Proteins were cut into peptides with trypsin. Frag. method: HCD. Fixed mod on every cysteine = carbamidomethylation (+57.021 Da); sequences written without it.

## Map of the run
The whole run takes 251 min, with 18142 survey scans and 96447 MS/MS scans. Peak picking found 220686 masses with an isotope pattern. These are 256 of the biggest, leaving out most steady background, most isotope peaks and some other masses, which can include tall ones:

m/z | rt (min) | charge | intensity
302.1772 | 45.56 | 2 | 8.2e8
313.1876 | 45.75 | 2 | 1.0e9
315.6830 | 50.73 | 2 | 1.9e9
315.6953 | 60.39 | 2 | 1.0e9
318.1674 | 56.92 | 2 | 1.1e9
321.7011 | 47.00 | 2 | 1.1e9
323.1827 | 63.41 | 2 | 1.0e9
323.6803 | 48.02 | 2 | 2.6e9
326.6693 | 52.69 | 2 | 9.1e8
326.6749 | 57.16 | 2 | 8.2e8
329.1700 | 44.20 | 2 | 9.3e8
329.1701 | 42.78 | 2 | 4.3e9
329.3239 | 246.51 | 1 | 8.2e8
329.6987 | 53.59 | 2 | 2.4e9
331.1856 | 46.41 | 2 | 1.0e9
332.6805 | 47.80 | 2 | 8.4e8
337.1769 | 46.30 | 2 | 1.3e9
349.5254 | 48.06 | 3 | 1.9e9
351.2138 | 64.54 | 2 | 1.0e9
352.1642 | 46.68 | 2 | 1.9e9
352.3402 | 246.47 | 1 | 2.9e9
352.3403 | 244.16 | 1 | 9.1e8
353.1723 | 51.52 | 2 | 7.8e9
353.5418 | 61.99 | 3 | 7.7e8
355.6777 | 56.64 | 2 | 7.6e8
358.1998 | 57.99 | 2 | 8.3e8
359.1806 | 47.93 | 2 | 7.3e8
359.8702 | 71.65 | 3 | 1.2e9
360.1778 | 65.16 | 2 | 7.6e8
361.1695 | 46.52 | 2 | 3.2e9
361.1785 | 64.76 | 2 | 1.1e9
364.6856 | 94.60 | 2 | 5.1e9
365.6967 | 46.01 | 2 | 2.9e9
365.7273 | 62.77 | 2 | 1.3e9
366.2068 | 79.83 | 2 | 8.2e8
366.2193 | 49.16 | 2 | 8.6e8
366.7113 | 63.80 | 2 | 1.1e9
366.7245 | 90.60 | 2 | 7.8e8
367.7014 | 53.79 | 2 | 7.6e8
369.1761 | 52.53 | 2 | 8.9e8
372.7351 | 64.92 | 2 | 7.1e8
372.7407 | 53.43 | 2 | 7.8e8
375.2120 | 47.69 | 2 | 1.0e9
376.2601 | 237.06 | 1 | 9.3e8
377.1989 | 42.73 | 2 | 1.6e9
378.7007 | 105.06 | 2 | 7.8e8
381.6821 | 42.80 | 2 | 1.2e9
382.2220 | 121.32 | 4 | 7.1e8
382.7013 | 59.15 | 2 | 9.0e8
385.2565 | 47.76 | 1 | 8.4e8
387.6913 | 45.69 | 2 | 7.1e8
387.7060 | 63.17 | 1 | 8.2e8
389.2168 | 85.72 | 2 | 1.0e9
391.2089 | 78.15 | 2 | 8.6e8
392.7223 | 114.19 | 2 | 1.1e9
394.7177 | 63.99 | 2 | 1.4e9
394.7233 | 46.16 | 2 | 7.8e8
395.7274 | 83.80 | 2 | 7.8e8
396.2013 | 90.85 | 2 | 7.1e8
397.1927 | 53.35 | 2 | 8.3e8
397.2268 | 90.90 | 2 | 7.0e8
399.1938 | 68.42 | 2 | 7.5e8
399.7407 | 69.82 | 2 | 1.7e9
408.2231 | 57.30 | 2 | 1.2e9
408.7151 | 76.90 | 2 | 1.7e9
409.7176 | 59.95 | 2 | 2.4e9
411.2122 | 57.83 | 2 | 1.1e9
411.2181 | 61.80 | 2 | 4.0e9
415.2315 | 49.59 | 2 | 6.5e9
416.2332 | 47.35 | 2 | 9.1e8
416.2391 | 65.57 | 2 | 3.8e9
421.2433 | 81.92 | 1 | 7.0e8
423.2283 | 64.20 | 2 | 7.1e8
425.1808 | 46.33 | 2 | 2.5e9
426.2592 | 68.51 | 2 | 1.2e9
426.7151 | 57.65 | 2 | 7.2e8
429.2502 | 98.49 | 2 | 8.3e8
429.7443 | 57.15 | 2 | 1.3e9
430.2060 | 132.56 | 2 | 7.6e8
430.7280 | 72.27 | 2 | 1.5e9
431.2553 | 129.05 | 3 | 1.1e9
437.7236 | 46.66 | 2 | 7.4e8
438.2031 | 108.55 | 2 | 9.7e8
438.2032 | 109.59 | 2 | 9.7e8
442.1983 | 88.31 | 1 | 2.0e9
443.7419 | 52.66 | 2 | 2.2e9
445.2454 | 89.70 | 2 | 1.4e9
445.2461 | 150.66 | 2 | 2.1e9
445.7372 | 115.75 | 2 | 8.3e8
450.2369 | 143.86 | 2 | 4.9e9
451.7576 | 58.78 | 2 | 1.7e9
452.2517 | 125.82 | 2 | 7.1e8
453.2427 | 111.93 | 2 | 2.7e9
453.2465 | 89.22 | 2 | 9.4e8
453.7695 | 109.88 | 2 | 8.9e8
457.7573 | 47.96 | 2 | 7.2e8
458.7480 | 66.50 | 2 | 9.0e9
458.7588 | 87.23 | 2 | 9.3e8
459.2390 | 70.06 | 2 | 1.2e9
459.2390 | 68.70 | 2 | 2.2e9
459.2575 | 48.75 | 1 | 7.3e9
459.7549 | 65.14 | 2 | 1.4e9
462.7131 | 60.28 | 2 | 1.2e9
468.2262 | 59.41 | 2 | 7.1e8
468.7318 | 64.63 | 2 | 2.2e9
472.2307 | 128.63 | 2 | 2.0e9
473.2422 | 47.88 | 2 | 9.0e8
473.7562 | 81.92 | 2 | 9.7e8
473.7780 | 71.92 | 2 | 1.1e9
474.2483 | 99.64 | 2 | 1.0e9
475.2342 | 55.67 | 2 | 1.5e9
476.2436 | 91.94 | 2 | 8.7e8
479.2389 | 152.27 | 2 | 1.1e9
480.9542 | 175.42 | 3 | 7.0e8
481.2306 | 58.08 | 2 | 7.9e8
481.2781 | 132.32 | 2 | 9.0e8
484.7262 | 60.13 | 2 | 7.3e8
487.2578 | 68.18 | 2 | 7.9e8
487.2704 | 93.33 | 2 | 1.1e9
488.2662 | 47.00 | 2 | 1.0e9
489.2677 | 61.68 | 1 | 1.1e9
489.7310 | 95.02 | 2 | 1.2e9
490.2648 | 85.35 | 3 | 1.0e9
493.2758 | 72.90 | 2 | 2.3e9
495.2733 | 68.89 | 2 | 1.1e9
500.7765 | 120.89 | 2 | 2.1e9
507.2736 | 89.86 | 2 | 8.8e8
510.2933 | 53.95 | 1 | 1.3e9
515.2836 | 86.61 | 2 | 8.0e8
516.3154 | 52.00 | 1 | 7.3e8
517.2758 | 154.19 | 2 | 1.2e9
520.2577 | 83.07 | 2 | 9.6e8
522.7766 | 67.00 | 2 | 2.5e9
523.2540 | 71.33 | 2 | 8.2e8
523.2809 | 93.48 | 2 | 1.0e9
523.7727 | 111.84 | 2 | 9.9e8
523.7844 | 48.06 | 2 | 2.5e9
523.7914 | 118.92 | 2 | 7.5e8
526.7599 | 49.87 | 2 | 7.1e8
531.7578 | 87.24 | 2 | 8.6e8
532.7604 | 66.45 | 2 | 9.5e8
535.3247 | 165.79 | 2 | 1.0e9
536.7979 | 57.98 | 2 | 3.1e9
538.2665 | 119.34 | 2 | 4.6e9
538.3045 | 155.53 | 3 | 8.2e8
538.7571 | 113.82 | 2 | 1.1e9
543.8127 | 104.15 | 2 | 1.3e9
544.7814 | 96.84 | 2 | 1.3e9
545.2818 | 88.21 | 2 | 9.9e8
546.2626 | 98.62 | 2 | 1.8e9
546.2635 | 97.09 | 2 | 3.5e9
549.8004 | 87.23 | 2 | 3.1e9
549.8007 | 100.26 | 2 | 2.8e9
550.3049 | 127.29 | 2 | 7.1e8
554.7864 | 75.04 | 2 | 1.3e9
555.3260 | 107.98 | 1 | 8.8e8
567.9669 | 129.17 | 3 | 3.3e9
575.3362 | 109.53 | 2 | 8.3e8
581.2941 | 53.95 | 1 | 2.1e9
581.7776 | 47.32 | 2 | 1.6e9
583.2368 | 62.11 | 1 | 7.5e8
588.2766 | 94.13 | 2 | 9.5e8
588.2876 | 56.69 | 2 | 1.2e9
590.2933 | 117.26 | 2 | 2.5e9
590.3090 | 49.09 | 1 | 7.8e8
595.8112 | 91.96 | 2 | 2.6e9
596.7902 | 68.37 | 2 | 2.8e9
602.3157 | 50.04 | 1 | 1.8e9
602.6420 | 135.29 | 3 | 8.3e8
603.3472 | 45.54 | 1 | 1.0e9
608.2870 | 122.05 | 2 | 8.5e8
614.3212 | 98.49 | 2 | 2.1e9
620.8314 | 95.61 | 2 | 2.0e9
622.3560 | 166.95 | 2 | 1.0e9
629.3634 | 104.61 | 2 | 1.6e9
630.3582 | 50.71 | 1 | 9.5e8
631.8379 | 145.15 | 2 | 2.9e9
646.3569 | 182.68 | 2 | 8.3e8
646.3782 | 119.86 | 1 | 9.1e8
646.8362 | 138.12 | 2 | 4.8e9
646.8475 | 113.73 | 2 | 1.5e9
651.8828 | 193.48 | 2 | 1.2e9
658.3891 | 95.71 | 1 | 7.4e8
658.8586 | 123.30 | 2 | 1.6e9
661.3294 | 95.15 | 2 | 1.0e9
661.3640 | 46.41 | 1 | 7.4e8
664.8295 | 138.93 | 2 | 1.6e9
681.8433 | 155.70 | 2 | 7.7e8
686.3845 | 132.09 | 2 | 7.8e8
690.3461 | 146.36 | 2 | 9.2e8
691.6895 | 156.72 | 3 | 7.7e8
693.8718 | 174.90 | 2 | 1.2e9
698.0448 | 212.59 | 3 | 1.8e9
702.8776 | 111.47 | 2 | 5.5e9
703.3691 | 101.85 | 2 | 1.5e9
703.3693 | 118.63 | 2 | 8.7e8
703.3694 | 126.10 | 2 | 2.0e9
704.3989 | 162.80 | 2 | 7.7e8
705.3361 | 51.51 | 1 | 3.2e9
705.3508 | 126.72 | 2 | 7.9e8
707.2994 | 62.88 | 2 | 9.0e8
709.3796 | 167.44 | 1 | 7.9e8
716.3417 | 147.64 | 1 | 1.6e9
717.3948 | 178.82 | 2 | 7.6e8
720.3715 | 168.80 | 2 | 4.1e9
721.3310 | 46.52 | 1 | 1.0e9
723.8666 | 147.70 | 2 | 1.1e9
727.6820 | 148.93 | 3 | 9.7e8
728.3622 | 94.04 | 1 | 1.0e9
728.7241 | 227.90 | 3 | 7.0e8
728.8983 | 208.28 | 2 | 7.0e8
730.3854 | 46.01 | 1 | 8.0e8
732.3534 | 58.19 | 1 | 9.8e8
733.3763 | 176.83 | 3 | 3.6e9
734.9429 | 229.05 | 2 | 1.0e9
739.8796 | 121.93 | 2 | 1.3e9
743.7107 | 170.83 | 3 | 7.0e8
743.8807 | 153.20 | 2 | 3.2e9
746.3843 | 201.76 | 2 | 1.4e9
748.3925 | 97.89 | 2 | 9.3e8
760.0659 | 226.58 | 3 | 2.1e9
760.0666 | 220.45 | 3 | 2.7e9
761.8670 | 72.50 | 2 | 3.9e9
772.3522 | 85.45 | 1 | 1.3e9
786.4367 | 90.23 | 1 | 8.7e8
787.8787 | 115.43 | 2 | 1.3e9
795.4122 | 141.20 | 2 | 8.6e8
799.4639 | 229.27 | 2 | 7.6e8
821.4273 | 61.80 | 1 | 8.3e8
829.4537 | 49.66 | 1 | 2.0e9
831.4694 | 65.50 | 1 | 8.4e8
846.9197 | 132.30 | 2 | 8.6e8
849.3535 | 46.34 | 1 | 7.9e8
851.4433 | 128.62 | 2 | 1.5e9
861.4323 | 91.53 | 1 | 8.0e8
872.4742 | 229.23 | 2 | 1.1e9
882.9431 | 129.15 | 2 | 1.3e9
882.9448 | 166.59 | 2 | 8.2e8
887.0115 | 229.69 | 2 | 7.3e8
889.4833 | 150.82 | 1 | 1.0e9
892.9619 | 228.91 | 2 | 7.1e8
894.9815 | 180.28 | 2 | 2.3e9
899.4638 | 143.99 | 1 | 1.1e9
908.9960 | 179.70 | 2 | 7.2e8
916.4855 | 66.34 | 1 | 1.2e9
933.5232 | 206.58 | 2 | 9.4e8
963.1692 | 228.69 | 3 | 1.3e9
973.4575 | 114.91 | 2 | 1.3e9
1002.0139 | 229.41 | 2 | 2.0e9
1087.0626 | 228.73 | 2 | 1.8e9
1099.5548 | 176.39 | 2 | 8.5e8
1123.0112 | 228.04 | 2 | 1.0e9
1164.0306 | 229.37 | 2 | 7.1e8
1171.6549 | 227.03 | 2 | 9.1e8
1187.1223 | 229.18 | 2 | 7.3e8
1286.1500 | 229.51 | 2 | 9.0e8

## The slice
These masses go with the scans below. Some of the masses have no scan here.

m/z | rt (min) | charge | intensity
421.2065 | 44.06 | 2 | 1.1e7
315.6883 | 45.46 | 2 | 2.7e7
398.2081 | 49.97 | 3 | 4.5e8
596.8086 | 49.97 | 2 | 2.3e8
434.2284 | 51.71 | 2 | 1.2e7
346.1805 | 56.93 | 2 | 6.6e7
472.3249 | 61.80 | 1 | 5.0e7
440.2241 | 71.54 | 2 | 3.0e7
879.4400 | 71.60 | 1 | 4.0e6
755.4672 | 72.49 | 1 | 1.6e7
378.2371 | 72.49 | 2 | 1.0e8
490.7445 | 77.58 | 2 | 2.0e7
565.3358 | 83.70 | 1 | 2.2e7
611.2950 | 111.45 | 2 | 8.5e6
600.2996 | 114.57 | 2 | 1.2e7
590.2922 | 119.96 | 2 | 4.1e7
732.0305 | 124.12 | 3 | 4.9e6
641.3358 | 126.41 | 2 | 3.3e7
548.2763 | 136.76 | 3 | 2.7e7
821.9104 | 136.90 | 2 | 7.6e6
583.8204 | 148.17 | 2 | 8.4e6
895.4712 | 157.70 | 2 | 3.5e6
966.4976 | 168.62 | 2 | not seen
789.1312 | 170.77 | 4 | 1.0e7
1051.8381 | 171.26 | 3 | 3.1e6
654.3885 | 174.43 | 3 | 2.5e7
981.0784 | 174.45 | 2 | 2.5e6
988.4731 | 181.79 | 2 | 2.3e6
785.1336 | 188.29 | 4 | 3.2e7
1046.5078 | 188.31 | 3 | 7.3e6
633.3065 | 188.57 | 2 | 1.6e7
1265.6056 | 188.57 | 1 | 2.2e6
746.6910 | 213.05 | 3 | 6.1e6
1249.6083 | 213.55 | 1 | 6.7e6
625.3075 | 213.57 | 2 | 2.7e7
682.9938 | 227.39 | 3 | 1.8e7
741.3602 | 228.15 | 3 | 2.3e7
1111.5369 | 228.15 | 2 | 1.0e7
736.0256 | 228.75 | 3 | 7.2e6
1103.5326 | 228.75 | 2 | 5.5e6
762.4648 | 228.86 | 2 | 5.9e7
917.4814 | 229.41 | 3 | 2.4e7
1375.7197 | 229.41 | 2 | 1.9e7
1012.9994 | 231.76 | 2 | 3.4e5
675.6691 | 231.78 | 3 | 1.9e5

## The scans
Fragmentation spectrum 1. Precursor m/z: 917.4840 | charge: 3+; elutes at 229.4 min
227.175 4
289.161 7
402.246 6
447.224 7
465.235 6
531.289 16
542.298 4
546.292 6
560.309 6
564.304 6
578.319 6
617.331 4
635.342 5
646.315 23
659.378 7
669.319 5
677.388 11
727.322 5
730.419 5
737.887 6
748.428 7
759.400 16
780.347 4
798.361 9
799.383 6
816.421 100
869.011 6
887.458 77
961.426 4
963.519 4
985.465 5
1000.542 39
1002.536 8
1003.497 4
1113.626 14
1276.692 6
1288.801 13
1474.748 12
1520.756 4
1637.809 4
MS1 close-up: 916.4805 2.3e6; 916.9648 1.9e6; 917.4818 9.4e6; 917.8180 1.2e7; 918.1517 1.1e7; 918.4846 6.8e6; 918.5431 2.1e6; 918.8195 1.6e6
Top hit: ITYSLVAGGTGPLDEYLIAGLDEINR
Confidence: 99%
Lower-ranked matches: none
Assignments: 289.161 y(2); 402.246 y(3); 531.289 y(4); 646.315 y(5); 759.400 y(6); 816.421 y(7); 887.458 y(8); 1000.542 y(9); 1113.626 y(10); 1276.692 y(11); 1520.756 y(13); 465.235 b(4); 578.319 b(5); 677.388 b(6); 748.428 b(7); 963.519 b(10); 1474.748 b(15); 1637.809 b(16); 447.224 b(4)-H2O; 560.309 b(5)-H2O; 659.378 b(6)-H2O; 730.419 b(7)-H2O; 227.175 internal LI

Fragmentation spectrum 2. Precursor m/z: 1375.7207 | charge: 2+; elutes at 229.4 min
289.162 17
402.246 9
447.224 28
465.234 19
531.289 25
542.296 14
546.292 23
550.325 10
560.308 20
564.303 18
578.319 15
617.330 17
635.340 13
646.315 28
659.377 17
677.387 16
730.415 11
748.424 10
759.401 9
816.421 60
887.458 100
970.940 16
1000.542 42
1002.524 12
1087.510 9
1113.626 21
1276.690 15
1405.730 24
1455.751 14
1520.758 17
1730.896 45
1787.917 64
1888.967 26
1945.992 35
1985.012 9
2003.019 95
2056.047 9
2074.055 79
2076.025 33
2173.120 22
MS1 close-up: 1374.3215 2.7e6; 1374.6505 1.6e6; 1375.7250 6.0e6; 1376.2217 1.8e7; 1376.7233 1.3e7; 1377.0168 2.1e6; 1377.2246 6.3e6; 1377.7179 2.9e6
The same neutral mass as scan 1, at another charge and at about the same time. Shared peaks include that scan's y(5), y(6), y(7), y(8), y(9), y(10), y(11) and y(13).
Top hit: ITYSLVAGGTGPLDEYLIAGLDEINR
Confidence: 99%
Lower-ranked matches: none
Assignments: 289.162 y(2); 402.246 y(3); 531.289 y(4); 646.315 y(5); 759.401 y(6); 816.421 y(7); 887.458 y(8); 1000.542 y(9); 1113.626 y(10); 1276.690 y(11); 1405.730 y(12); 1520.758 y(13); 1730.896 y(15); 1787.917 y(16); 1888.967 y(17); 1945.992 y(18); 2003.019 y(19); 2074.055 y(20); 2173.120 y(21); 465.234 b(4); 578.319 b(5); 677.387 b(6); 748.424 b(7); 1985.012 y(19)-H2O; 2056.047 y(20)-H2O; 447.224 b(4)-H2O; 560.308 b(5)-H2O; 659.377 b(6)-H2O; 730.415 b(7)-H2O; 1002.524 b(11)-H2O; 550.325 a(5)

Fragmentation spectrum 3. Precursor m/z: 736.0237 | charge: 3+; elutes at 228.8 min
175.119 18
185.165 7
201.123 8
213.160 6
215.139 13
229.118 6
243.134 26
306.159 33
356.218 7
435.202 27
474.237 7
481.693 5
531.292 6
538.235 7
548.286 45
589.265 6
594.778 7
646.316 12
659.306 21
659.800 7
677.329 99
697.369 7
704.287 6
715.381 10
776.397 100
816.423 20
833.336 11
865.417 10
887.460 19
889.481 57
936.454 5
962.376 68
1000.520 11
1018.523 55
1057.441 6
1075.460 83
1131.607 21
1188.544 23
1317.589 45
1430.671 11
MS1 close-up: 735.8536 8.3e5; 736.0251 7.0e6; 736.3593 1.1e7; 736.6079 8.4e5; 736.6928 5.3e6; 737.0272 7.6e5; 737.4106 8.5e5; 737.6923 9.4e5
Top hit: KDMVDDEEILELVELEMR
Confidence: 90%
Lower-ranked matches: none
Assignments: 175.119 y(1); 306.159 y(2); 435.202 y(3); 548.286 y(4); 677.329 y(5); 776.397 y(6); 889.481 y(7); 1018.523 y(8); 1131.607 y(9); 474.237 b(4); 589.265 b(5); 704.287 b(6); 833.336 b(7); 962.376 b(8); 481.693 b(8)++; 1075.460 b(9); 538.235 b(9)++; 1188.544 b(10); 594.778 b(10)++; 1317.589 b(11); 1430.671 b(12); 1000.520 y(8)-H2O; 1057.441 b(9)-H2O; 185.165 internal LV-CO; 201.123 internal VE-CO; 213.160 internal LV; 215.139 internal EI-CO; 229.118 internal VE; 243.134 internal EI; 356.218 internal EIL

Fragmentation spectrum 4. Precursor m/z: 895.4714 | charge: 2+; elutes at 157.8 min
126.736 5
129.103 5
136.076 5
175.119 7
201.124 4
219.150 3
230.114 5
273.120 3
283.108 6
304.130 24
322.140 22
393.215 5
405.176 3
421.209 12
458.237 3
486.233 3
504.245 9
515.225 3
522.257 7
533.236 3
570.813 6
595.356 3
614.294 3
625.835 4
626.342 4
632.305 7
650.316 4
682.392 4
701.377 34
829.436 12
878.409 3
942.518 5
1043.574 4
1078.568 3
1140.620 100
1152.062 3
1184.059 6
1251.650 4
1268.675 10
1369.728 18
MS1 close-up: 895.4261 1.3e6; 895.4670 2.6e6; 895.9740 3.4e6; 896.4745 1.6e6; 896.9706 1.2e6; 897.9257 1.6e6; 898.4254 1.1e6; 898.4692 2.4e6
Top hit: SSFVTQPTLQPGCVIR
Confidence: 99%
Lower-ranked matches: none
Assignments: 175.119 y(1); 701.377 y(6); 829.436 y(7); 942.518 y(8); 1043.574 y(9); 1140.620 y(10); 570.813 y(10)++; 1268.675 y(11); 1369.728 y(12); 322.140 b(3); 421.209 b(4); 522.257 b(5); 650.316 b(6); 1251.650 y(11)-NH3; 625.835 y(11)-H2O++; 304.130 b(3)-H2O; 504.245 b(5)-H2O; 632.305 b(6)-H2O; 393.215 a(4); 201.124 internal VT; 230.114 internal TQ; 626.342 y(11)-H2O++ isotope

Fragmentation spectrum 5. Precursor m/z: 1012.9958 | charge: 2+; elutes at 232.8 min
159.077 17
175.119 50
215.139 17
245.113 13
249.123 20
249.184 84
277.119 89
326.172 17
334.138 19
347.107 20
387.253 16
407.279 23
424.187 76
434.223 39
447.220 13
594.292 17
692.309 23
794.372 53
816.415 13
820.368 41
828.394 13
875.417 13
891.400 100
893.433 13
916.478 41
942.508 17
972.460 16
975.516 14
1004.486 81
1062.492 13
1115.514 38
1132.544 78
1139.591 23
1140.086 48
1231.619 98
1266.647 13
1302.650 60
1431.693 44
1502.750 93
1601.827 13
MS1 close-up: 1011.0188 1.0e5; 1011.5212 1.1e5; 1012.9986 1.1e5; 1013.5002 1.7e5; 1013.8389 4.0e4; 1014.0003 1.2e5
Top hit: FEFVAEAVQLAQEETGEK
Confidence: 99%
Lower-ranked matches: none
Assignments: 434.223 y(4); 692.309 y(6); 820.368 y(7); 891.400 y(8); 1004.486 y(9); 1132.544 y(10); 1231.619 y(11); 1302.650 y(12); 1431.693 y(13); 1502.750 y(14); 277.119 b(2); 424.187 b(3); 594.292 b(5); 794.372 b(7); 893.433 b(8); 1115.514 y(10)-NH3; 875.417 b(8)-H2O; 249.123 a(2); 159.077 internal TG; 447.220 internal EFVA

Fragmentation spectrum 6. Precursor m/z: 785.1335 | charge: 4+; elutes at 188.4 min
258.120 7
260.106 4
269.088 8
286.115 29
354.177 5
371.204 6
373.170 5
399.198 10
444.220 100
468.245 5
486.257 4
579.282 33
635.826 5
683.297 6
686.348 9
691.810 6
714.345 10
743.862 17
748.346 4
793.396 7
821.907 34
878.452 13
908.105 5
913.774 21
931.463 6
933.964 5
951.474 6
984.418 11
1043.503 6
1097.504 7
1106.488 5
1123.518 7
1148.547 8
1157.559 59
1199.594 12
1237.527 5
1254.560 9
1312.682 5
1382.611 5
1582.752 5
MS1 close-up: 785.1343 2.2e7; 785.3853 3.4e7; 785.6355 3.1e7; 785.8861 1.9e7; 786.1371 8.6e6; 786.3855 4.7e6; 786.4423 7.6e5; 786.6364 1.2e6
Top hit: EGDVKGSSNAGVMQLGVDTLPEFPKDPGDR and a sodium ion in place of a proton (+21.982 Da), position not fixed by the fragments
Confidence: 40%
Lower-ranked matches: none
Assignments: 444.220 y(4); 931.463 y(8); 354.177 y(9)+++; 1157.559 y(10); 579.282 y(10)++; 635.826 y(11)++; 686.348 y(12)++; 743.862 y(13)++; 793.396 y(14)++; 821.907 y(15)++; 878.452 y(16)++; 1382.611 b(14); 691.810 b(14)++; 748.346 b(15)++; 933.964 y(17)-NH3++; 1237.527 b(13)-NH3; 683.297 b(14)-NH3++; 260.106 internal MQ; 373.170 internal GVDT; 714.345 internal PEFPKD

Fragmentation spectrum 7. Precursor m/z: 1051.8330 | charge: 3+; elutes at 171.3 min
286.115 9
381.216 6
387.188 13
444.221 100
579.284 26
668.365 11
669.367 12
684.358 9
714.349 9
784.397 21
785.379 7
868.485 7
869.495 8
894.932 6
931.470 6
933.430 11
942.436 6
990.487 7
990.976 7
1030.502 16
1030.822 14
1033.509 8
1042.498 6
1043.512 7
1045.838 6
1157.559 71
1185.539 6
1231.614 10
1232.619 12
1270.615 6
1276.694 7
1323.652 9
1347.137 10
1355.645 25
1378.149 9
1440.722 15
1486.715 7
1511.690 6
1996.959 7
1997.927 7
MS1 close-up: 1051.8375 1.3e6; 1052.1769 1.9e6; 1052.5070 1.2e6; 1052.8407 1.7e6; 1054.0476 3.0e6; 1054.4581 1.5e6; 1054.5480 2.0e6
Top hit: EGDVKGSSNAGVM[Oxidation]QLGVDTLPEFPKDPGDR with a sodium ion in place of a proton (+21.982 Da); the site is not settled
Confidence: 40%
Lower-ranked matches: none
Assignments: 444.221 y(4); 784.397 y(7); 931.470 y(8); 1157.559 y(10); 579.284 y(10)++; 1486.715 y(13); 1511.690 b(15); 942.436 b(19)++; 1996.959 b(20); 1185.539 b(23)++; 1355.645 b(26)++; 1042.498 y(9)-H2O; 933.430 b(19)-H2O++; 1347.137 b(26)-NH3++; 1030.502 precursor-CH4SO+++; 1045.838 precursor-H2O+++; 714.349 internal PEFPKD

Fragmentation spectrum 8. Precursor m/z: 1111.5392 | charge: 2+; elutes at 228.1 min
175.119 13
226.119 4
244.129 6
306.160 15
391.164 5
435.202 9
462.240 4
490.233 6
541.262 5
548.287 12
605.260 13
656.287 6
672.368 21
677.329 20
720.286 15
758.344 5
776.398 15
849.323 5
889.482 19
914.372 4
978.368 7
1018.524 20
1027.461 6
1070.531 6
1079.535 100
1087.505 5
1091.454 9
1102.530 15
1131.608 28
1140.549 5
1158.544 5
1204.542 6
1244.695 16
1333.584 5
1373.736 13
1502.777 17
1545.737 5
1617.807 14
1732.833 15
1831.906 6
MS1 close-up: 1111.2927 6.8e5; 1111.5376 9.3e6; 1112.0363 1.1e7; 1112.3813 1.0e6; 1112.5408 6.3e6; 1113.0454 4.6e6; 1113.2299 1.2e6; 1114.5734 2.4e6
Against scan 3, this peptide measures about 16.01 Da heavier. Shared peaks include scan 3's y(2), y(3), y(4), y(5), y(6), y(7), y(8) and y(9). Moved by the same mass: that scan's b(6) to 720.286, b(8) to 978.368, b(9) to 1091.454, b(10) to 1204.542, b(11) to 1333.584.
Top hit: KDM[Oxidation]VDDEEILELVELEMR
Confidence: 99%
Lower-ranked matches: none
Assignments: 175.119 y(1); 306.160 y(2); 435.202 y(3); 548.287 y(4); 677.329 y(5); 776.398 y(6); 889.482 y(7); 1018.524 y(8); 1131.608 y(9); 1244.695 y(10); 1373.736 y(11); 1502.777 y(12); 1617.807 y(13); 1732.833 y(14); 1831.906 y(15); 244.129 b(2); 391.164 b(3); 490.233 b(4); 605.260 b(5); 720.286 b(6); 849.323 b(7); 978.368 b(8); 1091.454 b(9); 1204.542 b(10); 1333.584 b(11); 1545.737 b(13); 226.119 b(2)-H2O; 541.262 b(5)-CH4SO; 656.287 b(6)-CH4SO; 914.372 b(8)-CH4SO; 1027.461 b(9)-CH4SO; 1140.549 b(10)-CH4SO; 462.240 a(4); 1079.535 precursor-CH4SO++; 1102.530 precursor-H2O++

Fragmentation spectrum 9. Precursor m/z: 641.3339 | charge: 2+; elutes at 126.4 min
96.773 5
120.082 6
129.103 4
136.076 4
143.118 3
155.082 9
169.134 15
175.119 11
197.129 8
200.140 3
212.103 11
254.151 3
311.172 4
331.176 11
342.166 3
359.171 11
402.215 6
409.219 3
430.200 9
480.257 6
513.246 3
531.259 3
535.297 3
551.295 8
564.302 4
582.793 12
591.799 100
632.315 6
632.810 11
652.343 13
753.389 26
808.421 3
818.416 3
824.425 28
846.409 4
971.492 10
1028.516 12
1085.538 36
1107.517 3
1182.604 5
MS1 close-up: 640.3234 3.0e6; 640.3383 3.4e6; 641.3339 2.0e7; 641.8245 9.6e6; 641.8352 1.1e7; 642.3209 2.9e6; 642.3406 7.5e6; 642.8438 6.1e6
Top hit: VPGGFATTAAAYR
Confidence: 99%
Lower-ranked matches: none
Assignments: 175.119 y(1); 409.219 y(3); 480.257 y(4); 551.295 y(5); 652.343 y(6); 753.389 y(7); 824.425 y(8); 971.492 y(9); 1028.516 y(10); 1085.538 y(11); 591.799 y(12)++; 197.129 b(2); 254.151 b(3); 311.172 b(4); 582.793 y(12)-H2O++; 169.134 a(2); 155.082 internal PG; 212.103 internal PGG; 359.171 internal PGGF; 531.259 internal PGGFAT; 120.082 Imm-F; 136.076 Imm-Y

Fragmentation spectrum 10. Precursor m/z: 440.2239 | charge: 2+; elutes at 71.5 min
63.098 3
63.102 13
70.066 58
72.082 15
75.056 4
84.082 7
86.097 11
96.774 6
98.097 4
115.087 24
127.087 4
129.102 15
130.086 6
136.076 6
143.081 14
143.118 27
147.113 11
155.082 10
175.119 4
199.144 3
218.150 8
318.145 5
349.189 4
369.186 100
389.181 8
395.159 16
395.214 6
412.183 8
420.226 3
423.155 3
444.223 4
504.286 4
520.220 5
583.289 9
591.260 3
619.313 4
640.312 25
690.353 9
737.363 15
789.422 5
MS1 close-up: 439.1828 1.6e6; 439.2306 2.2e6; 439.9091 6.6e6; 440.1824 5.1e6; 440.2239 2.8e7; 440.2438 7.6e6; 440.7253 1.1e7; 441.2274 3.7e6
Top hit: AAPGYAMAK
Confidence: 99%
Lower-ranked matches: none
Assignments: 147.113 y(1); 218.150 y(2); 349.189 y(3); 420.226 y(4); 583.289 y(5); 640.312 y(6); 737.363 y(7); 369.186 y(7)++; 143.081 b(2); 129.102 y(1)-H2O; 130.086 y(1)-NH3; 115.087 a(2); 127.087 internal PG-CO; 155.082 internal PG; 318.145 internal PGY; 389.181 internal APGY; 520.220 internal PGYAM; 591.260 internal PGYAMA; 70.066 Imm-P; 84.082 Imm-K-NH3; 136.076 Imm-Y

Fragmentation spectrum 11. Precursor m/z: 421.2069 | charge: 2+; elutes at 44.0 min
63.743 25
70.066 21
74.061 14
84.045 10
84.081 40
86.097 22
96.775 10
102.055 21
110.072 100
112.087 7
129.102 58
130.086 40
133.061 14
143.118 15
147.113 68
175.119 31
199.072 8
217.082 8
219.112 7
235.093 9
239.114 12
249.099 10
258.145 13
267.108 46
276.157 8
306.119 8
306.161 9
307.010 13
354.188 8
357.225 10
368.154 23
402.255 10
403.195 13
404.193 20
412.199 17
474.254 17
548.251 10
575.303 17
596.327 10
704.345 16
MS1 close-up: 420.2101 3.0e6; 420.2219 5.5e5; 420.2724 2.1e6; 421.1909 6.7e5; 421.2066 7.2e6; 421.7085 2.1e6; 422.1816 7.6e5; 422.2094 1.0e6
Top hit: HETPTEK
Confidence: 99%
Lower-ranked matches: none
Assignments: 147.113 y(1); 276.157 y(2); 474.254 y(4); 575.303 y(5); 704.345 y(6); 267.108 b(2); 368.154 b(3); 129.102 y(1)-H2O; 130.086 y(1)-NH3; 258.145 y(2)-H2O; 249.099 b(2)-H2O; 548.251 b(5)-H2O; 239.114 a(2); 412.199 precursor-H2O++; 70.066 Imm-P; 74.061 Imm-T; 84.045 Imm-E-H2O; 84.081 Imm-K-NH3; 102.055 Imm-E; 110.072 Imm-H

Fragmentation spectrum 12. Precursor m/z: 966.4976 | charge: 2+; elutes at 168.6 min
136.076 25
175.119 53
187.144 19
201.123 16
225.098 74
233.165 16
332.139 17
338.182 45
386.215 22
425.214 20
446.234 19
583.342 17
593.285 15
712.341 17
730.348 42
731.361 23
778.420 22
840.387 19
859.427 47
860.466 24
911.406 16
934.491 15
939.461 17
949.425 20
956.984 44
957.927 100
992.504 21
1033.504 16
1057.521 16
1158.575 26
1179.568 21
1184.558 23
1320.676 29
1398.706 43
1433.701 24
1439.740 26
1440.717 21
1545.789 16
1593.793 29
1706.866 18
Top hit: SHISWTQVETGSAITWK at M+1
Confidence: 90%
Lower-ranked matches: none
Assignments: 992.504 y(9); 1320.676 y(12); 1593.793 y(14); 1706.866 y(15); 225.098 b(2); 338.182 b(3); 425.214 b(4); 712.341 b(6); 939.461 b(8); 593.285 b(5)-H2O; 956.984 precursor-H2O++

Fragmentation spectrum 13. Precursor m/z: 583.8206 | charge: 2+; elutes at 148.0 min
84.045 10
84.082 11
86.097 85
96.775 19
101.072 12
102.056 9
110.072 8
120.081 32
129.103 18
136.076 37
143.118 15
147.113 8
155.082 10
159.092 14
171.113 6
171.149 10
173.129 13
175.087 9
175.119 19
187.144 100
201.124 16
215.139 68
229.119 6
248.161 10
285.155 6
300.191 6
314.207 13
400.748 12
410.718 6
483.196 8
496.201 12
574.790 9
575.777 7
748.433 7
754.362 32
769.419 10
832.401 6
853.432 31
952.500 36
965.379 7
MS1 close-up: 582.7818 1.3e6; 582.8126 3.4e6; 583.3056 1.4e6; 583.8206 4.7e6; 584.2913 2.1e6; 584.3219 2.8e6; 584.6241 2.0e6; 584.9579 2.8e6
Top hit: TLVVYDDLTK
Confidence: 99%
Lower-ranked matches: none
Assignments: 147.113 y(1); 248.161 y(2); 754.362 y(6); 853.432 y(7); 952.500 y(8); 215.139 b(2); 314.207 b(3); 129.103 y(1)-H2O; 187.144 a(2); 201.124 internal DL-CO; 229.119 internal DL; 84.082 Imm-K-NH3; 86.097 Imm-L/I; 136.076 Imm-Y

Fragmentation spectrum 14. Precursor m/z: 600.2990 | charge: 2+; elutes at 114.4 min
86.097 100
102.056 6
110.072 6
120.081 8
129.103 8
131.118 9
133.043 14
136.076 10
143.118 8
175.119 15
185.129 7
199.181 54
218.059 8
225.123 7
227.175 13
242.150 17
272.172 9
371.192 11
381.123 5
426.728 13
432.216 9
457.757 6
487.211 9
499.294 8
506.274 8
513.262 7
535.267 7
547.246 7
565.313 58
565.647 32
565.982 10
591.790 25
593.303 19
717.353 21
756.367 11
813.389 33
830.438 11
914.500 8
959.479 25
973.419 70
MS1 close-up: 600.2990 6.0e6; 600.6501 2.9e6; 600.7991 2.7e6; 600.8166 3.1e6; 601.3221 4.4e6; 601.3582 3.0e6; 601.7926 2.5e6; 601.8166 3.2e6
Top hit: IICGYSAYPR
Confidence: 99%
Lower-ranked matches: none
Assignments: 175.119 y(1); 272.172 y(2); 506.274 y(4); 593.303 y(5); 756.367 y(6); 813.389 y(7); 973.419 y(8); 487.211 y(8)++; 227.175 b(2); 199.181 a(2); 591.790 precursor-NH3++; 218.059 internal CG; 381.123 internal CGY; 86.097 Imm-L/I; 133.043 Imm-C(cam); 136.076 Imm-Y

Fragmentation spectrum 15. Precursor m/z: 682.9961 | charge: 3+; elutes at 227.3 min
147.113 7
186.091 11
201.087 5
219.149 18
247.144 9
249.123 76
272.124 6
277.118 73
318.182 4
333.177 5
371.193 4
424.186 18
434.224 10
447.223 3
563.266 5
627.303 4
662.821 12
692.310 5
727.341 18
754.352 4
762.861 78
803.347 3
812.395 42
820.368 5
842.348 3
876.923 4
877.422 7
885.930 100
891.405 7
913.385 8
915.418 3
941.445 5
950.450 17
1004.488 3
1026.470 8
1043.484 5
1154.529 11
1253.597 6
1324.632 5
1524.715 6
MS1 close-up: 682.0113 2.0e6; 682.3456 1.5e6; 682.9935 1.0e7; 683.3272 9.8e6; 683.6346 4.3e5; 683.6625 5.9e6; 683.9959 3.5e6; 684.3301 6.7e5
Top hit: none found

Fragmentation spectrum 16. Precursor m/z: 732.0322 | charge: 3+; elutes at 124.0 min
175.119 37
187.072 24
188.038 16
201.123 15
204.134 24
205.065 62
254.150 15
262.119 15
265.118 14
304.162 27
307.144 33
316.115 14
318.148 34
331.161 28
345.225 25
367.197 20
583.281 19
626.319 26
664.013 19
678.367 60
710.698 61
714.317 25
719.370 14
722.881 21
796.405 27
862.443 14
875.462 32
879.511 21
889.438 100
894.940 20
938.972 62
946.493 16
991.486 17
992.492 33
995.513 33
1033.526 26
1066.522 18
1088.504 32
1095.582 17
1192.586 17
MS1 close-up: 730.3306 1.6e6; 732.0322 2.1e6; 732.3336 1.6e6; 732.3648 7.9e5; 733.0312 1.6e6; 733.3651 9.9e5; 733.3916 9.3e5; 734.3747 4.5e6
Top hit: GM[Oxidation]IVGEHNRPPDLELNVCK
Confidence: 90%
Lower-ranked matches: none
Assignments: 307.144 y(2); 875.462 y(7); 796.405 y(13)++; 889.438 y(15)++; 938.972 y(16)++; 626.319 y(16)+++; 995.513 y(17)++; 664.013 y(17)+++; 205.065 b(2); 318.148 b(3); 894.940 b(16)++; 254.150 b(3)-CH4SO; 946.493 b(9)-CH4SO; 710.698 precursor-CH4SO+++

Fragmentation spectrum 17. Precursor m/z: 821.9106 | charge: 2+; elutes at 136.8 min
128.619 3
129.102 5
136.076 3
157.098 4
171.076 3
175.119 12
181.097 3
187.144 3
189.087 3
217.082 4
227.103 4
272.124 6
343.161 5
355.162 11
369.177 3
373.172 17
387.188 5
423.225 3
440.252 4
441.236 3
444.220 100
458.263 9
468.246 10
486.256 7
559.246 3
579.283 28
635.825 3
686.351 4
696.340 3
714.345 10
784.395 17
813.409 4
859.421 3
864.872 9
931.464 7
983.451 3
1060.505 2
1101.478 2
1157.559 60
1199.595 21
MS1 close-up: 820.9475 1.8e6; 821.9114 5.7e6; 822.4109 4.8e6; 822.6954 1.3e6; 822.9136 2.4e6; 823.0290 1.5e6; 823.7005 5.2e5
Top hit: GVDTLPEFPKDPGDR
Confidence: 99%
Lower-ranked matches: none
Assignments: 175.119 y(1); 444.220 y(4); 559.246 y(5); 784.395 y(7); 931.464 y(8); 1060.505 y(9); 1157.559 y(10); 579.283 y(10)++; 635.825 y(11)++; 686.351 y(12)++; 157.098 b(2); 272.124 b(3); 373.172 b(4); 486.256 b(5); 859.421 b(8); 1199.595 b(11); 355.162 b(4)-H2O; 468.246 b(5)-H2O; 129.102 a(2); 458.263 a(5); 189.087 internal DT-CO; 217.082 internal DT; 227.103 internal PE; 441.236 internal TLPE; 714.345 internal PEFPKD

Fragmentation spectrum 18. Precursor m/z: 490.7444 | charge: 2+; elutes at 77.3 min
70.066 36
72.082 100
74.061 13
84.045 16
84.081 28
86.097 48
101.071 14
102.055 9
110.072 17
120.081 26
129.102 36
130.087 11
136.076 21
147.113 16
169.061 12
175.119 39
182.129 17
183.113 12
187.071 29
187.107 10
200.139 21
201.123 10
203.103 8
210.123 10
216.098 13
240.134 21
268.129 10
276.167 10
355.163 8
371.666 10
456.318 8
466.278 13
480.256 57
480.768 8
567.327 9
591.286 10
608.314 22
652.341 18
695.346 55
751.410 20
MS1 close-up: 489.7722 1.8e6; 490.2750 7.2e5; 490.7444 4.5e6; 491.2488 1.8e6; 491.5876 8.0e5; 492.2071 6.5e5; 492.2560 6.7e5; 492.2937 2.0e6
Top hit: EGVSQGFTR
Confidence: 99%
Lower-ranked matches: none
Assignments: 175.119 y(1); 276.167 y(2); 480.256 y(4); 608.314 y(5); 695.346 y(6); 187.071 b(2); 591.286 y(5)-NH3; 169.061 b(2)-H2O; 268.129 b(3)-H2O; 355.163 b(4)-H2O; 102.055 a(1); 187.107 internal VS; 216.098 internal SQ; 72.082 Imm-V; 74.061 Imm-T; 84.045 Imm-E-H2O; 101.071 Imm-Q; 120.081 Imm-F

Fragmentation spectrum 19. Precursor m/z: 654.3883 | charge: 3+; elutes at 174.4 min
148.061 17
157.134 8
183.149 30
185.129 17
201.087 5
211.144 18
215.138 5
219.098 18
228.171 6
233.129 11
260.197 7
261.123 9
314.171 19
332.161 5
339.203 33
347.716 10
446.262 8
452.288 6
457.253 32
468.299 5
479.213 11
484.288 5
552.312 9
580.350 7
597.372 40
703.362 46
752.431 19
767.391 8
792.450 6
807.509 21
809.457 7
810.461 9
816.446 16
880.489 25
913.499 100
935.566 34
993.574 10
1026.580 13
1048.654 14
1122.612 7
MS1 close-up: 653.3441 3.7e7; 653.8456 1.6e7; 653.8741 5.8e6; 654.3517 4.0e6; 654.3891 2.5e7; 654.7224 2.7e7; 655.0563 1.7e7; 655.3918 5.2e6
Top hit: not identified

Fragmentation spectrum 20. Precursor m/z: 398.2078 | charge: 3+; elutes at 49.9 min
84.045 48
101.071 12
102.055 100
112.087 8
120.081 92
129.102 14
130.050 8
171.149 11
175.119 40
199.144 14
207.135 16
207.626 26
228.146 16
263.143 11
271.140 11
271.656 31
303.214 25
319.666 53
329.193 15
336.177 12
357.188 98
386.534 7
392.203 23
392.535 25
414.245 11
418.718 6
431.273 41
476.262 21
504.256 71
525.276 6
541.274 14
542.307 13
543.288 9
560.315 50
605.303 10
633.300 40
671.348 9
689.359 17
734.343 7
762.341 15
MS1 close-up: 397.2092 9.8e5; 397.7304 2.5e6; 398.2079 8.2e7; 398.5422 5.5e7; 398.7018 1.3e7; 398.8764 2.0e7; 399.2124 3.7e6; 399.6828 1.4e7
Top hit: RAEFEEQKR
Confidence: 99%
Lower-ranked matches: none
Assignments: 175.119 y(1); 303.214 y(2); 431.273 y(3); 560.315 y(4); 689.359 y(5); 418.718 y(6)++; 228.146 b(2); 357.188 b(3); 504.256 b(4); 633.300 b(5); 762.341 b(6); 414.245 y(3)-NH3; 207.626 y(3)-NH3++; 542.307 y(4)-H2O; 543.288 y(4)-NH3; 271.656 y(4)-H2O++; 671.348 y(5)-H2O; 336.177 y(5)-H2O++; 329.193 a(3); 476.262 a(4); 605.303 a(5); 734.343 a(6); 392.203 precursor-H2O+++; 392.535 precursor-NH3+++; 84.045 Imm-E-H2O; 101.071 Imm-Q; 102.055 Imm-E; 112.087 Imm-R-NH3; 120.081 Imm-F

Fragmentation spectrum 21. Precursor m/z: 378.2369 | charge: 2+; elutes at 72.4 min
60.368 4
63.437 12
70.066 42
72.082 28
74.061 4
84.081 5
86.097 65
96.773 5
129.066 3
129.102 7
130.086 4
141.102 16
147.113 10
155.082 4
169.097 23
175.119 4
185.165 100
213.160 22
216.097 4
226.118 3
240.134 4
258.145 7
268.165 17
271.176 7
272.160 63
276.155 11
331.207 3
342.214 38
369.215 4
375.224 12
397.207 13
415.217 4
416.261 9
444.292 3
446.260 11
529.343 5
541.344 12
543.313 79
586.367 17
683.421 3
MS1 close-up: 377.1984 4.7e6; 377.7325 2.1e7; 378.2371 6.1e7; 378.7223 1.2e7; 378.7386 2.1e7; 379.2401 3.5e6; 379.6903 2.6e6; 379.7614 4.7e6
Top hit: APGIIQR at M+1
Confidence: 95%
Lower-ranked matches: none
Assignments: 175.119 y(1); 416.261 y(3); 529.343 y(4); 586.367 y(5); 683.421 y(6); 342.214 y(6)++; 169.097 b(2); 226.118 b(3); 141.102 a(2); 369.215 precursor-NH3++; 268.165 internal PGI; 70.066 Imm-P; 86.097 Imm-L/I

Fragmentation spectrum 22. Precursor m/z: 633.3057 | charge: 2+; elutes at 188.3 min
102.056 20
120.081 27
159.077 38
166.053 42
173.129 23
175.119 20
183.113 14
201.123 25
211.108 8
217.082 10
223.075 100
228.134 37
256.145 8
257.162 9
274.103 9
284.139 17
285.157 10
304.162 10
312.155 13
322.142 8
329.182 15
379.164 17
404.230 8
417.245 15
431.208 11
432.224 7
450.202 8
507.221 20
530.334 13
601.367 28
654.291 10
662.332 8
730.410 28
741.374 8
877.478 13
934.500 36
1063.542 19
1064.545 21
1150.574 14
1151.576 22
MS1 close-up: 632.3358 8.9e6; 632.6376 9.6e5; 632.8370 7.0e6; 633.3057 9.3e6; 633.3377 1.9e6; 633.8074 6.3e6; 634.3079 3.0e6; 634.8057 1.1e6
Top hit: VQTPWFGAGVGM[Oxidation]
Confidence: 99%
Lower-ranked matches: none
Assignments: 166.053 y(1); 223.075 y(2); 322.142 y(3); 379.164 y(4); 450.202 y(5); 507.221 y(6); 654.291 y(7); 228.134 b(2); 329.182 b(3); 102.056 y(1)-CH4SO; 159.077 y(2)-CH4SO; 211.108 b(2)-NH3; 312.155 b(3)-NH3; 741.374 b(6)-H2O; 256.145 internal PW-CO; 284.139 internal PW; 285.157 internal GAGV; 431.208 internal PWF; 120.081 Imm-F

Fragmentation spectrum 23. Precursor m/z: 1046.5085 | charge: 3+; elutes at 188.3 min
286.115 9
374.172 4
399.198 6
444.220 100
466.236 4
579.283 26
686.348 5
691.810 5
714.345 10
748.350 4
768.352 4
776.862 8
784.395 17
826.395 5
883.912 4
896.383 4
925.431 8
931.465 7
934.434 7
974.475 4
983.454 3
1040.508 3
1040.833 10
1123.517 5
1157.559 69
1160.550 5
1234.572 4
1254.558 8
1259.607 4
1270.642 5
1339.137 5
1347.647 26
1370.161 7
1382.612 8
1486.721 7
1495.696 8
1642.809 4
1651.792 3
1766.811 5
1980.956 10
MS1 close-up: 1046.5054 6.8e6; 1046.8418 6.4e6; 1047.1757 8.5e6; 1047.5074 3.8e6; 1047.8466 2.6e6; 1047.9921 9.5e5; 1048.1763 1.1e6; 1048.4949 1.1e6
Top hit: EGDVKGSSNAGVMQLGVDTLPEFPKDPGDR + a sodium ion in place of a proton (+21.982 Da) (site open)
Confidence: 40%
Lower-ranked matches: none
Assignments: 444.220 y(4); 784.395 y(7); 931.465 y(8); 466.236 y(8)++; 1157.559 y(10); 579.283 y(10)++; 1270.642 y(11); 686.348 y(12)++; 1486.721 y(13); 1642.809 y(15); 896.383 b(9); 1123.517 b(12); 1254.558 b(13); 1382.612 b(14); 691.810 b(14)++; 1495.696 b(15); 748.350 b(15)++; 776.862 b(16)++; 1651.792 b(17); 826.395 b(17)++; 1766.811 b(18); 883.912 b(18)++; 934.434 b(19)++; 1980.956 b(20); 1347.647 b(26)++; 768.352 b(16)-NH3++; 925.431 b(19)-H2O++; 1339.137 b(26)-NH3++; 1040.508 precursor-H2O+++; 1040.833 precursor-NH3+++; 374.172 internal PEF; 714.345 internal PEFPKD

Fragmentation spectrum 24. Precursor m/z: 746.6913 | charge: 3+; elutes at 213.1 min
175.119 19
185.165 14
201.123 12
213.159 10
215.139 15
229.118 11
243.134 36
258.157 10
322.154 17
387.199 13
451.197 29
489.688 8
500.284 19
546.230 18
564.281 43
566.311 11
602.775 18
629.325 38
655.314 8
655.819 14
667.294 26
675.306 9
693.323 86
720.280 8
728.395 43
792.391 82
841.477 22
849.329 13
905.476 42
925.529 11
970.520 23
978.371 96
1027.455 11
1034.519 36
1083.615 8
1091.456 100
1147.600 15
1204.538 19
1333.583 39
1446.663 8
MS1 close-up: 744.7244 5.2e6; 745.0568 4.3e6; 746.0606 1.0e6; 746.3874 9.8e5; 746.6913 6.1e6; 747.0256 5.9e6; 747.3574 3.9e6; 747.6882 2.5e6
Relative to scan 8, the neutral mass is about 15.99 Da heavier. The peaks in common include that scan's b(6), b(7), b(8), b(9), b(10), b(11) and y(1). Shifted by that mass: scan 8's y(2) to 322.154, y(3) to 451.197, y(4) to 564.281, y(5) to 693.323, y(6) to 792.391.
Top hit: KDM[Oxidation]VDDEEILELVELEM[Oxidation]R
Confidence: 99%
Lower-ranked matches: none
Assignments: 175.119 y(1); 322.154 y(2); 451.197 y(3); 564.281 y(4); 693.323 y(5); 792.391 y(6); 905.476 y(7); 1034.519 y(8); 1147.600 y(9); 720.280 b(6); 849.329 b(7); 978.371 b(8); 489.688 b(8)++; 1091.456 b(9); 546.230 b(9)++; 1204.538 b(10); 602.775 b(10)++; 1333.583 b(11); 667.294 b(11)++; 1446.663 b(12); 258.157 y(2)-CH4SO; 387.199 y(3)-CH4SO; 500.284 y(4)-CH4SO; 629.325 y(5)-CH4SO; 675.306 y(5)-H2O; 728.395 y(6)-CH4SO; 841.477 y(7)-CH4SO; 970.520 y(8)-CH4SO; 1027.455 b(9)-CH4SO; 185.165 internal LV-CO; 201.123 internal VE-CO; 213.159 internal LV; 215.139 internal EI-CO; 229.118 internal VE; 243.134 internal EI

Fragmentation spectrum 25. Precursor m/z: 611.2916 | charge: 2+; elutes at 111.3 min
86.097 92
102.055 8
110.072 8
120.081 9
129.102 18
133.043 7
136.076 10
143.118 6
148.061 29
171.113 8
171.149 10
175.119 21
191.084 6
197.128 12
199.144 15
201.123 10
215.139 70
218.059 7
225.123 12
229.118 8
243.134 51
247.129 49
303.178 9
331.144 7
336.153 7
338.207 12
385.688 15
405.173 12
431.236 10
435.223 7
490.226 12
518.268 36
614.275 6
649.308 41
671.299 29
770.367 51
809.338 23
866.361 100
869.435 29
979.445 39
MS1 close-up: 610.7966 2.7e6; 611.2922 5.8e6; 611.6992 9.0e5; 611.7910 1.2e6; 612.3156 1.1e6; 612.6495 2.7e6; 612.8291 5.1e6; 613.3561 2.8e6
Top hit: ELIGCMSQQR
Confidence: 99%
Lower-ranked matches: none
Assignments: 175.119 y(1); 303.178 y(2); 431.236 y(3); 518.268 y(4); 649.308 y(5); 809.338 y(6); 405.173 y(6)++; 866.361 y(7); 979.445 y(8); 490.226 y(8)++; 243.134 b(2); 225.123 b(2)-H2O; 338.207 b(3)-H2O; 102.055 a(1); 215.139 a(2); 143.118 internal IG-CO; 171.113 internal IG; 218.059 internal GC; 331.144 internal IGC; 86.097 Imm-L/I; 133.043 Imm-C(cam)

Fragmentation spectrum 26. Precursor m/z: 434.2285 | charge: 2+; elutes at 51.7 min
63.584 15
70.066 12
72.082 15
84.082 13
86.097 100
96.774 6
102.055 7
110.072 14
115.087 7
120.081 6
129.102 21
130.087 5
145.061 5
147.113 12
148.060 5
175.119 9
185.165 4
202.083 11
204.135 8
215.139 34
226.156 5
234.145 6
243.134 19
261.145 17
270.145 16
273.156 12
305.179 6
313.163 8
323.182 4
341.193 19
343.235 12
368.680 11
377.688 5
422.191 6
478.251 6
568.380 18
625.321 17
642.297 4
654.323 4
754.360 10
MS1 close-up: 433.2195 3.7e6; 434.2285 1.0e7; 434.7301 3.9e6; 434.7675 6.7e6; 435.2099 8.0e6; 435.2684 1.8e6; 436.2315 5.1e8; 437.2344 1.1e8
Top hit: LEFHHGK
Confidence: 99%
Lower-ranked matches: none
Assignments: 147.113 y(1); 204.135 y(2); 341.193 y(3); 478.251 y(4); 625.321 y(5); 313.163 y(5)++; 754.360 y(6); 377.688 y(6)++; 243.134 b(2); 129.102 y(1)-H2O; 130.087 y(1)-NH3; 323.182 y(3)-H2O; 368.680 y(6)-H2O++; 215.139 a(2); 422.191 internal FHH; 84.082 Imm-K-NH3; 86.097 Imm-L/I; 102.055 Imm-E; 110.072 Imm-H; 120.081 Imm-F

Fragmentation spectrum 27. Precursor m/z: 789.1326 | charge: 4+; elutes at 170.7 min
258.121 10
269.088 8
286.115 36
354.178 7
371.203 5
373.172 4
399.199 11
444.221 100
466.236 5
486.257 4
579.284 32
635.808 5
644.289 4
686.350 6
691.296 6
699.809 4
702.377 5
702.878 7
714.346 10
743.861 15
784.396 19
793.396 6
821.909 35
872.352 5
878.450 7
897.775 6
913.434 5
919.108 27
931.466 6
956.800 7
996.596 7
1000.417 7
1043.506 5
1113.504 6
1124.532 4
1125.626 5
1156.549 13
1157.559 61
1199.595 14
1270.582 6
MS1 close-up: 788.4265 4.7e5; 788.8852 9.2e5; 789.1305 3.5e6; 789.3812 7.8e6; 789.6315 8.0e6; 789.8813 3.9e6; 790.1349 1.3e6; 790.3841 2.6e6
Top hit: EGDVKGSSNAGVM[Oxidation]QLGVDTLPEFPKDPGDR with a sodium ion in place of a proton (+21.982 Da) (unlocalised)
Confidence: 40%
Lower-ranked matches: none
Assignments: 444.221 y(4); 784.396 y(7); 931.466 y(8); 466.236 y(8)++; 354.178 y(9)+++; 1157.559 y(10); 579.284 y(10)++; 686.350 y(12)++; 743.861 y(13)++; 793.396 y(14)++; 821.909 y(15)++; 878.450 y(16)++; 373.172 internal GVDT; 714.346 internal PEFPKD

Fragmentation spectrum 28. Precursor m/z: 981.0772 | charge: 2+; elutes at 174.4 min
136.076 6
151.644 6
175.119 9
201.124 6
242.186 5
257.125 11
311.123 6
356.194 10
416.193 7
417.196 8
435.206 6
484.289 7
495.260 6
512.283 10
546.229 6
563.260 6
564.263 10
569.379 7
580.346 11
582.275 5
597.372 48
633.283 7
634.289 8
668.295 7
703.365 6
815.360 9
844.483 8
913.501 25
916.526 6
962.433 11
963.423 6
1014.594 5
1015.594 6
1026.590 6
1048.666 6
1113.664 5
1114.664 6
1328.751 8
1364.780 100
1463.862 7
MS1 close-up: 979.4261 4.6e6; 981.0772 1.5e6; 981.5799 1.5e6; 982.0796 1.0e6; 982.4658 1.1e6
Top hit: no peptide assigned

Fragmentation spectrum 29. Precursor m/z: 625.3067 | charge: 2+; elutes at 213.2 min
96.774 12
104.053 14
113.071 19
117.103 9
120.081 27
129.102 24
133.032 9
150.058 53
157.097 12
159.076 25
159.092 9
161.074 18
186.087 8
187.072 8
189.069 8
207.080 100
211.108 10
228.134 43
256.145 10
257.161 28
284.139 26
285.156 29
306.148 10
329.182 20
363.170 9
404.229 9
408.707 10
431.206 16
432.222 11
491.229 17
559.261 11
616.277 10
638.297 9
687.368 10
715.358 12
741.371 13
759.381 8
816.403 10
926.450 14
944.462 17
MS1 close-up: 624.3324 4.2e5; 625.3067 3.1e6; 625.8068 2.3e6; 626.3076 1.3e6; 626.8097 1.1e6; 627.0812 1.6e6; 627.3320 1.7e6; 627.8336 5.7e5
Relative to scan 22, the neutral mass is about 16.00 Da lighter. Recurring here: that scan's b(2) and b(3). Moved by the same mass: that scan's y(1) to 150.058, y(2) to 207.080, y(3) to 306.148, y(4) to 363.170, y(6) to 491.229.
Top hit: VQTPWFGAGVGM
Confidence: 99%
Lower-ranked matches: none
Assignments: 150.058 y(1); 207.080 y(2); 306.148 y(3); 363.170 y(4); 491.229 y(6); 638.297 y(7); 228.134 b(2); 329.182 b(3); 759.381 b(6); 816.403 b(7); 944.462 b(9); 189.069 y(2)-H2O; 211.108 b(2)-NH3; 741.371 b(6)-H2O; 926.450 b(9)-H2O; 129.102 internal GV-CO; 157.097 internal GV; 186.087 internal GAG; 256.145 internal PW-CO; 284.139 internal PW; 285.156 internal GAGV; 431.206 internal PWF; 104.053 Imm-M; 120.081 Imm-F; 159.092 Imm-W

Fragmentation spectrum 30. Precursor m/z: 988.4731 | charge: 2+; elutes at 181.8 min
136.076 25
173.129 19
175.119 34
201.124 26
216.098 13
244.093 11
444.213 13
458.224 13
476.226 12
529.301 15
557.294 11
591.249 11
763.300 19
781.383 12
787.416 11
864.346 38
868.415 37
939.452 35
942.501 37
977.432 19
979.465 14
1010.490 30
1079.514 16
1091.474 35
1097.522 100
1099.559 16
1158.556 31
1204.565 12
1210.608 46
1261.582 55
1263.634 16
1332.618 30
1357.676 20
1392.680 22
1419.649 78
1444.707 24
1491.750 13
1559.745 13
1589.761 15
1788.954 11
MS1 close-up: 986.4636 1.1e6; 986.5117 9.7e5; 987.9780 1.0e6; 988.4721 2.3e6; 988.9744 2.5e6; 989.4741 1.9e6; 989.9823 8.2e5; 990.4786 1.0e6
Top hit: VTGEGISAGLNITGDDWDR
Confidence: 99%
Lower-ranked matches: none
Assignments: 175.119 y(1); 476.226 y(3); 591.249 y(4); 763.300 y(6); 864.346 y(7); 977.432 y(8); 1091.474 y(9); 1204.565 y(10); 1261.582 y(11); 1332.618 y(12); 1419.649 y(13); 1589.761 y(15); 201.124 b(2); 444.213 b(5); 557.294 b(6); 173.129 a(2); 529.301 a(6); 979.465 precursor-H2O++; 216.098 internal SAG; 244.093 internal GEG

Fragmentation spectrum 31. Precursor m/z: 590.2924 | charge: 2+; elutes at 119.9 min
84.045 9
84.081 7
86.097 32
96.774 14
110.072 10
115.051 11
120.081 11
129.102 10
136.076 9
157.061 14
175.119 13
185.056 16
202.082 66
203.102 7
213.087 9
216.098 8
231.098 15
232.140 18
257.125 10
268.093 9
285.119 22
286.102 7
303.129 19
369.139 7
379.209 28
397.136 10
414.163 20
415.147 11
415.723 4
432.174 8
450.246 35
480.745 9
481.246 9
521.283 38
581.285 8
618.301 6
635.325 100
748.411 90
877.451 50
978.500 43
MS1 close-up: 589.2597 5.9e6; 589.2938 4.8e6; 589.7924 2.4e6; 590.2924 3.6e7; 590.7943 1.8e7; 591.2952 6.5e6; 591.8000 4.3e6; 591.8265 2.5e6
Top hit: SNTELNAAFGR
Confidence: 99%
Lower-ranked matches: none
Assignments: 175.119 y(1); 232.140 y(2); 379.209 y(3); 450.246 y(4); 521.283 y(5); 635.325 y(6); 748.411 y(7); 877.451 y(8); 978.500 y(9); 202.082 b(2); 303.129 b(3); 432.174 b(4); 618.301 y(6)-NH3; 480.745 y(9)-H2O++; 481.246 y(9)-NH3++; 185.056 b(2)-NH3; 285.119 b(3)-H2O; 286.102 b(3)-NH3; 414.163 b(4)-H2O; 415.147 b(4)-NH3; 581.285 precursor-H2O++; 203.102 internal TE-CO; 213.087 internal TE-H2O; 216.098 internal NT; 231.098 internal TE; 257.125 internal NAA; 84.045 Imm-E-H2O; 86.097 Imm-L/I; 120.081 Imm-F

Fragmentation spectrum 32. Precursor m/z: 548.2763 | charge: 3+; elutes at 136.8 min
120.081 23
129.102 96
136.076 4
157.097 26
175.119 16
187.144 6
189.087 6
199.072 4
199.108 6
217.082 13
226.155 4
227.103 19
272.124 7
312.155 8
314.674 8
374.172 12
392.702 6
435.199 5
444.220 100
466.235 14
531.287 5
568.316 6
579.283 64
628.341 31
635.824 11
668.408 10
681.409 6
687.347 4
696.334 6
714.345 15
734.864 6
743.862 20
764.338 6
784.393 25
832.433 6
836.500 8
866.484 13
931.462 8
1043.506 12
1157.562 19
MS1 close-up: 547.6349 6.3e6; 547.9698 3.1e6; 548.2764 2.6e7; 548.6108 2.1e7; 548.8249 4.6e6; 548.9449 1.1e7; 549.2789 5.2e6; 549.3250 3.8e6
Same neutral mass as scan 17, at another charge and at about the same time. The peaks in common include that scan's b(3), y(1), y(4), y(7), y(8), y(10), y(10)++ and y(11)++.
Top hit: GVDTLPEFPKDPGDR
Confidence: 99%
Lower-ranked matches: none
Assignments: 175.119 y(1); 444.220 y(4); 687.347 y(6); 784.393 y(7); 392.702 y(7)++; 931.462 y(8); 466.235 y(8)++; 1157.562 y(10); 579.283 y(10)++; 635.824 y(11)++; 743.862 y(13)++; 157.097 b(2); 272.124 b(3); 129.102 a(2); 189.087 internal DT-CO; 199.072 internal DT-H2O; 199.108 internal PE-CO; 217.082 internal DT; 226.155 internal PK; 227.103 internal PE; 374.172 internal PEF; 714.345 internal PEFPKD; 120.081 Imm-F

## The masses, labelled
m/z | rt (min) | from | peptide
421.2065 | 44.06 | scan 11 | HETPTEK
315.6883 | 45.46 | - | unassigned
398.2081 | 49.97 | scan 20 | RAEFEEQKR
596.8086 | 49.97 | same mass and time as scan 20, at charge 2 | RAEFEEQKR
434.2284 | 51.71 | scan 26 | LEFHHGK
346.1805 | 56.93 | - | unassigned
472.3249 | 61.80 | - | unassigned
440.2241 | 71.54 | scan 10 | AAPGYAMAK
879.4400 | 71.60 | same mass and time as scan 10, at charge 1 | AAPGYAMAK
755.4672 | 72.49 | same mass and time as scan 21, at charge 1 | APGIIQR at M+1
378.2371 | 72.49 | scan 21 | APGIIQR at M+1
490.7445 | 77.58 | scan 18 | EGVSQGFTR
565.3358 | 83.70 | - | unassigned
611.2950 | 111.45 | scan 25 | ELIGCMSQQR
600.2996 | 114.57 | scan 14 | IICGYSAYPR
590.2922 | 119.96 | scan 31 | SNTELNAAFGR
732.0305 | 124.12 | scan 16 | GM[Oxidation]IVGEHNRPPDLELNVCK
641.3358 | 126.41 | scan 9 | VPGGFATTAAAYR
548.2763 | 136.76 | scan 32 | GVDTLPEFPKDPGDR
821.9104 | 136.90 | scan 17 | GVDTLPEFPKDPGDR
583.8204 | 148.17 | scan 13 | TLVVYDDLTK
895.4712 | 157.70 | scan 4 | SSFVTQPTLQPGCVIR
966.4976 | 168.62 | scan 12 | SHISWTQVETGSAITWK at M+1
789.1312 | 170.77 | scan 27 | EGDVKGSSNAGVM[Oxidation]QLGVDTLPEFPKDPGDR + a sodium ion in place of a proton (+21.982 Da) (site open) (only a guess)
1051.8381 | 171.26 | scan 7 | EGDVKGSSNAGVM[Oxidation]QLGVDTLPEFPKDPGDR + a sodium ion in place of a proton (+21.982 Da) (site open) (only a guess)
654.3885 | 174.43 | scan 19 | unassigned
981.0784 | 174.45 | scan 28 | unassigned
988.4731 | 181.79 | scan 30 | VTGEGISAGLNITGDDWDR
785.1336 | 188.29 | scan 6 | EGDVKGSSNAGVMQLGVDTLPEFPKDPGDR with a sodium ion in place of a proton (+21.982 Da) (unlocalised) (only a guess)
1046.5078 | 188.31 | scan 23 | EGDVKGSSNAGVMQLGVDTLPEFPKDPGDR and a sodium ion in place of a proton (+21.982 Da), position not fixed by the fragments (only a guess)
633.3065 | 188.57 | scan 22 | VQTPWFGAGVGM[Oxidation]
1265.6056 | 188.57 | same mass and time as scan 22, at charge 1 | VQTPWFGAGVGM[Oxidation]
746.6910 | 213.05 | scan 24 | KDM[Oxidation]VDDEEILELVELEM[Oxidation]R
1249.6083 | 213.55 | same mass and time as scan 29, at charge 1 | VQTPWFGAGVGM
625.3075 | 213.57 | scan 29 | VQTPWFGAGVGM
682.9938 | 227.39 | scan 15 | unassigned
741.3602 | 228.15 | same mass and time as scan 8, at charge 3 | KDM[Oxidation]VDDEEILELVELEMR
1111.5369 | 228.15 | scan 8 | KDM[Oxidation]VDDEEILELVELEMR
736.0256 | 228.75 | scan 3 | KDMVDDEEILELVELEMR
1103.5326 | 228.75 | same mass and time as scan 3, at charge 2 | KDMVDDEEILELVELEMR
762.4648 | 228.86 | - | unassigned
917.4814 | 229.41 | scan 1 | ITYSLVAGGTGPLDEYLIAGLDEINR
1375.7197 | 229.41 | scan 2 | ITYSLVAGGTGPLDEYLIAGLDEINR
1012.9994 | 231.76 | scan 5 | FEFVAEAVQLAQEETGEK
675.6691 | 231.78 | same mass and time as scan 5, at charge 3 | FEFVAEAVQLAQEETGEK